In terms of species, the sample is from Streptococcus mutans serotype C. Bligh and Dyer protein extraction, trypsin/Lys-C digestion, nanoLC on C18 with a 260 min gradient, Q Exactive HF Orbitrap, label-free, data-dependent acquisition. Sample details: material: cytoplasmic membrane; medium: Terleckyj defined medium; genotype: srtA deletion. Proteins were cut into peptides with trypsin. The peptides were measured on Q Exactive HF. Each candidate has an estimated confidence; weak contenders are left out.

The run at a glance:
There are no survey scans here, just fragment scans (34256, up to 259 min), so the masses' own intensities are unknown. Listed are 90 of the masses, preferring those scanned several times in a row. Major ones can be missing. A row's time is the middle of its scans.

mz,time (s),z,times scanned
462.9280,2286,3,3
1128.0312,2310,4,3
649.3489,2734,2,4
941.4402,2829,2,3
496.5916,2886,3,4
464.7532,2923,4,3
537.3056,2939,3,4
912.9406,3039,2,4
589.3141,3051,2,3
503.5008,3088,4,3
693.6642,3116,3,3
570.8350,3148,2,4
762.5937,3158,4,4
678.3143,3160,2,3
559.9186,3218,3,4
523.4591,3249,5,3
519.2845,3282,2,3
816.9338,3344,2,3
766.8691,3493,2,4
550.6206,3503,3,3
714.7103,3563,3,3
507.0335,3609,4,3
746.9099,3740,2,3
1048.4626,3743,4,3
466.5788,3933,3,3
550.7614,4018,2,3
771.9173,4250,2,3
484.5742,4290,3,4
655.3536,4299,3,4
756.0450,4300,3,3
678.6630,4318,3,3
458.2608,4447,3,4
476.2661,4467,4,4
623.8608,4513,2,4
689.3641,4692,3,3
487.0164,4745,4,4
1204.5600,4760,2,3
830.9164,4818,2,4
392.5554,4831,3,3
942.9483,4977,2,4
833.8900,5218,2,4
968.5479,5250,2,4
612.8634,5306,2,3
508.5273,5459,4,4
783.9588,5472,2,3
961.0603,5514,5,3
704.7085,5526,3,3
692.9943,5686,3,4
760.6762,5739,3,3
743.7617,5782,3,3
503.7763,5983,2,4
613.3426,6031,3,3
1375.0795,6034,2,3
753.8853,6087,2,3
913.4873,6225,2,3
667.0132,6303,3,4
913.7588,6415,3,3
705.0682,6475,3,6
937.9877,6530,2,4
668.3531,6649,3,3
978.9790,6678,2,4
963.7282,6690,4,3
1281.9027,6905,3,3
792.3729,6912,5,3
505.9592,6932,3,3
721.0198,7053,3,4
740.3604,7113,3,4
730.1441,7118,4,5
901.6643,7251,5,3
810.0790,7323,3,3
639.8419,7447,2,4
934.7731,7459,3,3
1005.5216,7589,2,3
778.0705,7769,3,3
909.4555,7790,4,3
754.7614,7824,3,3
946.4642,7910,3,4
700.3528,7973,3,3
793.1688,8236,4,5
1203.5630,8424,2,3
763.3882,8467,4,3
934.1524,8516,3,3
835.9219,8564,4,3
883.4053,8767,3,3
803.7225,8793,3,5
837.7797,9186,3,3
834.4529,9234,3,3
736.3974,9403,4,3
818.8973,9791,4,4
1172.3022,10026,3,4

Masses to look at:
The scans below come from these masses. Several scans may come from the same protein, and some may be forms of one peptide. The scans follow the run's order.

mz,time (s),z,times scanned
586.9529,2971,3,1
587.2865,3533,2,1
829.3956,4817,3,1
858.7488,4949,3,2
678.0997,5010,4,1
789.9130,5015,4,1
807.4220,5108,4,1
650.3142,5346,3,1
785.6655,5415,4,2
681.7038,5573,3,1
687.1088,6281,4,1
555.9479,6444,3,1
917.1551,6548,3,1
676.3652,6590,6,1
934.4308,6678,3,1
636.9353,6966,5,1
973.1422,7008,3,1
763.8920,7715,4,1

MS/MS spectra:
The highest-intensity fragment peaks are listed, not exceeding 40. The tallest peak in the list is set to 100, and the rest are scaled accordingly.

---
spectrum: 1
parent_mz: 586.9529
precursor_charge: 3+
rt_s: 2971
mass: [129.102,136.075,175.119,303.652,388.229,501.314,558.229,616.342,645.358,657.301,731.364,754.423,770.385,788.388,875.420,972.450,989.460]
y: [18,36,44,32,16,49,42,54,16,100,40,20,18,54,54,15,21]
Potential peptides: {"EHGYAVLNSGDDLNVR": "99%"}
Peaks accounted for: 175.119 is y1, 388.229 is y3, 501.314 is y4, 616.342 is y5, 731.364 is y6, 788.388 is y7, 875.420 is y8, 989.460 is y9, 558.229 is b5, 657.301 is b6, 770.385 is b7, 136.075 is immonium Y

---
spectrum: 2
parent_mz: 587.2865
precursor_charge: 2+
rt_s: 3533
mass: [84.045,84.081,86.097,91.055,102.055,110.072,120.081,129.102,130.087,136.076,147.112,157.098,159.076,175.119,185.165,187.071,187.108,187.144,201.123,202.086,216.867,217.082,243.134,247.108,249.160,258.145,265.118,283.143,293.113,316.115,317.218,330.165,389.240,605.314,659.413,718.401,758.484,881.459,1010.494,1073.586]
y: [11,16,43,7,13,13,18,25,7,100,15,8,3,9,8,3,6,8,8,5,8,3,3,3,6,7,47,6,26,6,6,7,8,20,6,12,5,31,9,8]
Potential peptides: {"YEYLSELEK": "99%"}
Peaks accounted for: 147.112 is y1, 389.240 is y3, 605.314 is y5, 718.401 is y6, 881.459 is y7, 1010.494 is y8, 293.113 is b2, 129.102 is y1-18, 130.087 is y1-17, 258.145 is y2-18, 265.118 is a2, 201.123 is internal LS, 217.082 is internal SE, 243.134 is internal EL, 330.165 is internal LSE, 84.045 is immonium E-18, 84.081 is immonium K-17, 86.097 is immonium L/I, 102.055 is immonium E, 136.076 is immonium Y

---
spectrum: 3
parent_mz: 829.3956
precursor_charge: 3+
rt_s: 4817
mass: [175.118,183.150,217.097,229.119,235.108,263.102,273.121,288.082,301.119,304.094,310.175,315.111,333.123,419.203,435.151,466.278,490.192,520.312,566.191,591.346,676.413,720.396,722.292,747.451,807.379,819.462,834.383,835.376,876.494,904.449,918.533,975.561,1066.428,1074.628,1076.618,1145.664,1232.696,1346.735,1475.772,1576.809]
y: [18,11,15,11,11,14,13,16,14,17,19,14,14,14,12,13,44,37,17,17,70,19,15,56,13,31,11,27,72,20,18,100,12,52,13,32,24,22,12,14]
Potential peptides: no reliable match

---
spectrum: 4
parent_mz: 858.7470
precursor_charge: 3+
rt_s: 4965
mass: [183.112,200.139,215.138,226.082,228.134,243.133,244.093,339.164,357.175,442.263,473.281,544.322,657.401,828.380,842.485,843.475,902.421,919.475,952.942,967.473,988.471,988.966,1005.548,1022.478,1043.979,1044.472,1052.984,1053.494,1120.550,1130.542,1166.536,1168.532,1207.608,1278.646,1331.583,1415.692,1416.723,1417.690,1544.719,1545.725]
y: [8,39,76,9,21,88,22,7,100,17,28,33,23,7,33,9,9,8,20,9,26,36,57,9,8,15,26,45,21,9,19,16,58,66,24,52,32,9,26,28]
Potential peptides: {"IENIEATMQEHASDYGQLAGLQR": "99%"}
Peaks accounted for: 473.281 is y4, 544.322 is y5, 657.401 is y6, 842.485 is y8, 1005.548 is y9, 1207.608 is y11, 1278.646 is y12, 1415.692 is y13, 1544.719 is y14, 952.942 is y17^2+, 988.471 is y18^2+, 1052.984 is y19^2+, 1166.536 is y21^2+, 243.133 is b2, 357.175 is b3, 902.421 is b8, 828.380 is y15-17^2+, 1043.979 is y19-18^2+, 1044.472 is y19-17^2+, 339.164 is b3-18, 215.138 is a2, 200.139 is internal NI-28, 226.082 is internal EN-18, 228.134 is internal NI, 244.093 is internal EN, 988.966 is y18^2+ isotope, 1053.494 is y19^2+ isotope, 1545.725 is y14 isotope

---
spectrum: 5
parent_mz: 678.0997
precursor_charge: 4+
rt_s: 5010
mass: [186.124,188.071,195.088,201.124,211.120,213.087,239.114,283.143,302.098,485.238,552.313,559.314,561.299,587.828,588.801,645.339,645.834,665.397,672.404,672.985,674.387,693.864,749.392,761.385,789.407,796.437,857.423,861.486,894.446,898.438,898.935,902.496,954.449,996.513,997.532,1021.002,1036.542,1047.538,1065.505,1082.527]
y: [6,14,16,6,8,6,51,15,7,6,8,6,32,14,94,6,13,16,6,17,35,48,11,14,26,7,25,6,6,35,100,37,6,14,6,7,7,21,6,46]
Potential peptides: {"STLLHLMNGDLQPN(+0.98)SGKLDIGETVR": "90%"}
Peaks accounted for: 561.299 is y5, 674.387 is y6, 789.407 is y7, 902.496 is y8, 587.828 is y11^2+, 645.339 is y12^2+, 693.864 is y13^2+, 552.313 is b5, 665.397 is b6, 796.437 is b7, 1082.527 is b10, 1065.505 is b10-17, 485.238 is internal PN(+0.98)SGK

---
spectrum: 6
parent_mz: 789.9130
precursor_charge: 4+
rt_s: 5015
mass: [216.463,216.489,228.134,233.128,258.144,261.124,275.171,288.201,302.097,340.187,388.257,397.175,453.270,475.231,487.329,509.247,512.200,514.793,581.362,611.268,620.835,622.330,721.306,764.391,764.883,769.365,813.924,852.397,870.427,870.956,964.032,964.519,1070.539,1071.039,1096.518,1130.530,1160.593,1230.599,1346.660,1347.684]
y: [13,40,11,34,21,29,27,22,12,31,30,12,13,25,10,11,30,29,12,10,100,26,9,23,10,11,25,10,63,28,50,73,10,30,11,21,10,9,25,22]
Potential peptides: {"ASHVNIM(+15.99)TPYVPLELKGEGDEATSLVIQK with an M+1 precursor": "90%"}
Peaks accounted for: 275.171 is y2, 388.257 is y3, 487.329 is y4, 1160.593 is y11, 1346.660 is y13, 964.032 is y18^2+, 509.247 is b5, 622.330 is b6, 769.365 is b7, 870.427 is b8, 1130.530 is b10, 258.144 is y2-17, 852.397 is b8-18, 475.231 is b9-18^2+, 302.097 is internal EGD, 340.187 is internal PLE, 453.270 is internal PLEL, 581.362 is internal PLELK

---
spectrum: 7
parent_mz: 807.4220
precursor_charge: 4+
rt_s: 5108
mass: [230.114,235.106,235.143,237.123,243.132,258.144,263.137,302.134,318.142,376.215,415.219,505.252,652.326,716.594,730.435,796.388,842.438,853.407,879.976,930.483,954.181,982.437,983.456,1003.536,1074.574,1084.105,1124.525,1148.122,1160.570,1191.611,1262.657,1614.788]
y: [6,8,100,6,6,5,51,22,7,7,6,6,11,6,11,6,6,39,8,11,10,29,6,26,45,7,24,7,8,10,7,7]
Potential peptides: not identified

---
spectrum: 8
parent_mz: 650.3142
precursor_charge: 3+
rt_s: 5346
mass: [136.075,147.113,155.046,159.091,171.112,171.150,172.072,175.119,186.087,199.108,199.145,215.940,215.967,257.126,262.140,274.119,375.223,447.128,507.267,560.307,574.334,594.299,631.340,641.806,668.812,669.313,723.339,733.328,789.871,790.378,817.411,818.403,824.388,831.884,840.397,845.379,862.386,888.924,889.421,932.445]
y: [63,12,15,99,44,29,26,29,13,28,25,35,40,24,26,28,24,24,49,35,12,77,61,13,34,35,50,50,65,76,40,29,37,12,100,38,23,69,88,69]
Potential peptides: {"VVIC(+57.02)GGGDSAVDWANALDK with an M+2 precursor": "99%"}
Peaks accounted for: 147.113 is y1, 262.140 is y2, 375.223 is y3, 560.307 is y5, 631.340 is y6, 817.411 is y7, 932.445 is y8, 199.145 is b2, 845.379 is b9, 171.150 is a2, 172.072 is internal GGG, 257.126 is internal ANA, 159.091 is immonium W

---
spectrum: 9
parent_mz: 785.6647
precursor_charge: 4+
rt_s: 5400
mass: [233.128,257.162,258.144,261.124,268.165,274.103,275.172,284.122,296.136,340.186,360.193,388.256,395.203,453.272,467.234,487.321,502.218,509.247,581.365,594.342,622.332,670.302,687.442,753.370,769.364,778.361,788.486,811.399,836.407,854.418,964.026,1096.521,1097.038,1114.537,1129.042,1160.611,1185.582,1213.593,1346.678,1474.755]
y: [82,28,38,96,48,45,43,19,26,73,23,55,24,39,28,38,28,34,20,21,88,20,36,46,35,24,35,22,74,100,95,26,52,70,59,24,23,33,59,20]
Potential peptides: {"ASHVNIMTPYVPLELKGEGDEATSLVIQK": "99%"}
Peaks accounted for: 275.172 is y2, 388.256 is y3, 487.321 is y4, 687.442 is y6, 788.486 is y7, 1160.611 is y11, 1346.678 is y13, 1474.755 is y14, 964.026 is y18^2+, 296.136 is b3, 395.203 is b4, 509.247 is b5, 622.332 is b6, 753.370 is b7, 854.418 is b8, 1114.537 is b10, 1213.593 is b11, 257.162 is y2-18, 258.144 is y2-17, 836.407 is b8-18, 467.234 is b9-18^2+, 1096.521 is b10-18, 233.128 is internal PY-28, 261.124 is internal PY, 340.186 is internal PLE, 360.193 is internal PYV, 453.272 is internal PLEL, 581.365 is internal PLELK

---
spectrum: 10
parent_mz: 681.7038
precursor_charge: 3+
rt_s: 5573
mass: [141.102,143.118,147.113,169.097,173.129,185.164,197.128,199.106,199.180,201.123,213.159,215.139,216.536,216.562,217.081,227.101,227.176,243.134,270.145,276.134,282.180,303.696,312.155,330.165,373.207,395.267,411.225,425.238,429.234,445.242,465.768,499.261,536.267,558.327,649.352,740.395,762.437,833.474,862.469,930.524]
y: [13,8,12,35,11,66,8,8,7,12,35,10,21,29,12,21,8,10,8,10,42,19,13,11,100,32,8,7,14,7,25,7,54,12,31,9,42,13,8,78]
Potential peptides: {"VIESLSELGGQPAILYPEK": "99%"}
Peaks accounted for: 147.113 is y1, 373.207 is y3, 536.267 is y4, 649.352 is y5, 762.437 is y6, 833.474 is y7, 930.524 is y8, 465.768 is y8^2+, 213.159 is b2, 429.234 is b4, 411.225 is b4-18, 185.164 is a2, 141.102 is internal PA-28, 169.097 is internal PA, 173.129 is internal SL-28, 199.106 is internal PE-28, 199.180 is internal IL-28, 201.123 is internal SL, 215.139 is internal IE-28, 217.081 is internal ES, 227.101 is internal PE, 227.176 is internal IL, 243.134 is internal IE, 282.180 is internal PAI, 312.155 is internal IES-18, 330.165 is internal IES, 395.267 is internal PAIL, 558.327 is internal PAILY

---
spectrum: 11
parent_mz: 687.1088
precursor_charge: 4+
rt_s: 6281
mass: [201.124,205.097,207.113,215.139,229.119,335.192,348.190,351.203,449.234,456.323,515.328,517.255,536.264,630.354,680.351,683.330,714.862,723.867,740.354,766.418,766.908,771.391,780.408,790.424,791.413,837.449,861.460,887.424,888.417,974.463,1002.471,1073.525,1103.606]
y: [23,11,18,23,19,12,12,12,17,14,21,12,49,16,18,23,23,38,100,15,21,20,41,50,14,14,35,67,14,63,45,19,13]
Potential peptides: {"VKSEETKELSLDSLIVSFGFSTSNK": "90%"}
Peaks accounted for: 348.190 is y3, 449.234 is y4, 536.264 is y5, 683.330 is y6, 740.354 is y7, 887.424 is y8, 974.463 is y9, 1073.525 is y10, 680.351 is b12^2+, 723.867 is b13^2+, 780.408 is b14^2+, 714.862 is b13-18^2+, 201.124 is internal LS, 205.097 is internal FG, 229.119 is internal LD

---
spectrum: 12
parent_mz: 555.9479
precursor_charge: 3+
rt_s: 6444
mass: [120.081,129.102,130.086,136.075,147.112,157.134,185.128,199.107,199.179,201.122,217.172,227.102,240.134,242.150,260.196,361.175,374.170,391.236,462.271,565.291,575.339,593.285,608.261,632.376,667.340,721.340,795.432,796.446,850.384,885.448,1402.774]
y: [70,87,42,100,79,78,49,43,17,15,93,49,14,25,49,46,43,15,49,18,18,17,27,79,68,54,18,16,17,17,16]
Potential peptides: unidentified

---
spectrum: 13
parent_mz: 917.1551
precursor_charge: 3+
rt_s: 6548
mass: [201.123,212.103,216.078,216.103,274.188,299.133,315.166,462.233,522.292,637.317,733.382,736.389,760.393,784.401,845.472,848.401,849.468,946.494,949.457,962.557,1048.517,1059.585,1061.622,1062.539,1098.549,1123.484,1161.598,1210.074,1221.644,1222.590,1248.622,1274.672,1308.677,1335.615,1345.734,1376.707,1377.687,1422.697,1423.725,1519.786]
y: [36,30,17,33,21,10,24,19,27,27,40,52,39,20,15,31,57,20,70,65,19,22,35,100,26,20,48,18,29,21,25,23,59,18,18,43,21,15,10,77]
Potential peptides: {"RSLVNQFTLSQVSQVITDSAISEAR": "90%"}
Peaks accounted for: 462.233 is y4, 733.382 is y7, 848.401 is y8, 949.457 is y9, 1062.539 is y10, 1161.598 is y11, 1376.707 is y13, 845.472 is b7, 946.494 is b8, 1059.585 is b9, 1274.672 is b11, 315.166 is y6-17^2+

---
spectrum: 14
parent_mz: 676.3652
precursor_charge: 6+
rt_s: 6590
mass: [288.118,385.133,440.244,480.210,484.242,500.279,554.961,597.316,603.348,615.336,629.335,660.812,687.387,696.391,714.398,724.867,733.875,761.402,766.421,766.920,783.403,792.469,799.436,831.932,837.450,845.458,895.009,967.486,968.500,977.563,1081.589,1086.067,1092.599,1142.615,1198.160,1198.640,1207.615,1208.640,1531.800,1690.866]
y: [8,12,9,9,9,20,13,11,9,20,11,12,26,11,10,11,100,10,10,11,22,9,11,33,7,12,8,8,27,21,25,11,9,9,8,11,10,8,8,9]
Potential peptides: no confident match

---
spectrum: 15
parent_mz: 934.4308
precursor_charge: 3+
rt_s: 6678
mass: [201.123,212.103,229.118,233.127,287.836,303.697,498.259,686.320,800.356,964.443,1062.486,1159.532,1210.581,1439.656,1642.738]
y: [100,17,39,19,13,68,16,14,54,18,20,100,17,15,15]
Potential peptides: {"DIMDFWRPNYTTTPYVNGMYSTK with an M+1 precursor": "90%"}
Peaks accounted for: 498.259 is y4, 686.320 is y6, 800.356 is y7, 1062.486 is y9, 1159.532 is y10, 229.118 is b2, 964.443 is b7, 1439.656 is b11, 201.123 is a2, 212.103 is internal PN

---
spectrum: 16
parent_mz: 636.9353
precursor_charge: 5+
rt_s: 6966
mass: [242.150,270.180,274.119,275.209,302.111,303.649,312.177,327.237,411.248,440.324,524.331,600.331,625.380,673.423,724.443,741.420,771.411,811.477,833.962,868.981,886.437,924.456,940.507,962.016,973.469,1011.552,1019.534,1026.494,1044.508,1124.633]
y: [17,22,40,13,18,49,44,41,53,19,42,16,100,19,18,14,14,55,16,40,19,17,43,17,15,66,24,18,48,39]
Potential peptides: {"KVVIC(+57.02)GGGDSAVDWANALDKIAESVTLVHR": "99%"}
Peaks accounted for: 312.177 is y2, 411.248 is y3, 524.331 is y4, 625.380 is y5, 724.443 is y6, 242.150 is y6^3+, 811.477 is y7, 940.507 is y8, 1011.552 is y9, 1124.633 is y10, 868.981 is y16^2+, 962.016 is y17^2+, 1019.534 is y18^2+, 327.237 is b3, 440.324 is b4, 771.411 is b8, 886.437 is b9, 973.469 is b10, 1044.508 is b11, 1026.494 is b11-18, 274.119 is internal IC(+57.02), 302.111 is internal DW

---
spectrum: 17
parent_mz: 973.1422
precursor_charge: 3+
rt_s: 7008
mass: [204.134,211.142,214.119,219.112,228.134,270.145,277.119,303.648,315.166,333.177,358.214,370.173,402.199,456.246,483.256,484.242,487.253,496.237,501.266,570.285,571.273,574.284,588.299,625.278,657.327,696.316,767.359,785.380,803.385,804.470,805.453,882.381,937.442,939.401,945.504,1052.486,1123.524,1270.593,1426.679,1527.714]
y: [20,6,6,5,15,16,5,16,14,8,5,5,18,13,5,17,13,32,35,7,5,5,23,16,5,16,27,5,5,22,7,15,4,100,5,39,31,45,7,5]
Potential peptides: {"SSINVSPLFETSQTGVFAIGDAAEYEGK": "99%"}
Peaks accounted for: 204.134 is y2, 333.177 is y3, 496.237 is y4, 625.278 is y5, 696.316 is y6, 767.359 is y7, 882.381 is y8, 939.401 is y9, 1052.486 is y10, 1123.524 is y11, 1270.593 is y12, 1426.679 is y14, 1527.714 is y15, 402.199 is b4, 501.266 is b5, 588.299 is b6, 945.504 is b9, 315.166 is y3-18, 270.145 is b3-18, 483.256 is b5-18, 484.242 is b5-17, 570.285 is b6-18, 571.273 is b6-17, 211.142 is internal PL, 214.119 is internal NV, 219.112 is internal FA, 228.134 is internal IN, 277.119 is internal FE, 358.214 is internal PLF, 487.253 is internal PLFE

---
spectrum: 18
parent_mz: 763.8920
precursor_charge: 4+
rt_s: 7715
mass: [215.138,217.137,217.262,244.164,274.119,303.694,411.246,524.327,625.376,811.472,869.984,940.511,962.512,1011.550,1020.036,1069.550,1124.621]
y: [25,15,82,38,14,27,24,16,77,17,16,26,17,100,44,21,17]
Against scan 16, this peptide measures about 128.10 Da lighter. The peaks in common include that scan's y3, y4, y5, y7, y8, y9 and y10.
Potential peptides: {"VVIC(+57.02)GGGDSAVDWANALDKIAESVTLVHR": "90%"}
Peaks accounted for: 411.246 is y3, 524.327 is y4, 625.376 is y5, 811.472 is y7, 940.511 is y8, 1011.550 is y9, 1124.621 is y10, 215.138 is internal TL, 274.119 is internal IC(+57.02)

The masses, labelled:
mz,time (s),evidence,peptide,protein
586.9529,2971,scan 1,EHGYAVLNSGDDLNVR,Lactose phosphotransferase system repressor (A0AAX1K0S1)
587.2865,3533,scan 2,YEYLSELEK,ABC-F family ATP-binding cassette domain-containing protein (A0AAX1K5J2)
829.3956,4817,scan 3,unknown,-
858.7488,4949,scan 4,IENIEATMQEHASDYGQLAGLQR,ABC-F family ATP-binding cassette domain-containing protein (A0AAX1K5J2)
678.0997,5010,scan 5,STLLHLMNGDLQPN(+0.98)SGKLDIGETVR,ABC-F family ATP-binding cassette domain-containing protein (A0AAX1K5J2)
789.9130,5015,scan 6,ASHVNIM(+15.99)TPYVPLELKGEGDEATSLVIQK with an M+1 precursor,a variant or close relative of SMU_869
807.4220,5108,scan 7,unknown,-
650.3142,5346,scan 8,VVIC(+57.02)GGGDSAVDWANALDK with an M+2 precursor,SMU_869
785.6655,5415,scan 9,ASHVNIMTPYVPLELKGEGDEATSLVIQK,a variant or close relative of SMU_869
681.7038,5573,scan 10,VIESLSELGGQPAILYPEK,SMU_869
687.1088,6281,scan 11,VKSEETKELSLDSLIVSFGFSTSNK,SMU_869
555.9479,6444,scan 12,unknown,-
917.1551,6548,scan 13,RSLVNQFTLSQVSQVITDSAISEAR,Lactose phosphotransferase system repressor (A0AAX1K0S1)
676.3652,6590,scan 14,unknown,-
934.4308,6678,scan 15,DIMDFWRPNYTTTPYVNGMYSTK with an M+1 precursor,Hydroxymethylglutaryl-CoA synthase (A0AAX1K430)
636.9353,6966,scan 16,KVVIC(+57.02)GGGDSAVDWANALDKIAESVTLVHR,SMU_869
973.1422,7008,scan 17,SSINVSPLFETSQTGVFAIGDAAEYEGK,SMU_869
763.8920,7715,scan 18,VVIC(+57.02)GGGDSAVDWANALDKIAESVTLVHR,SMU_869

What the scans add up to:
- Scans 1 and 13: 2 peptides of Lactose phosphotransferase system repressor (IGS65_005465, A0AAX1K0S1). These scans cover residues 49-64 and 209-233 of its 248 residues.
- Scans 2, 4 and 5: 3 peptides of ABC-F family ATP-binding cassette domain-containing protein (IGS65_003650, A0AAX1K5J2). These scans cover residues 356-380, 576-598 and 614-622 of its 622 residues.
- Scans 6, 8, 9, 10, 11, 16, 17 and 18: 7 peptides of Ferredoxin--NADP reductase (SMU_869, Q8DUN5) or of its close relatives.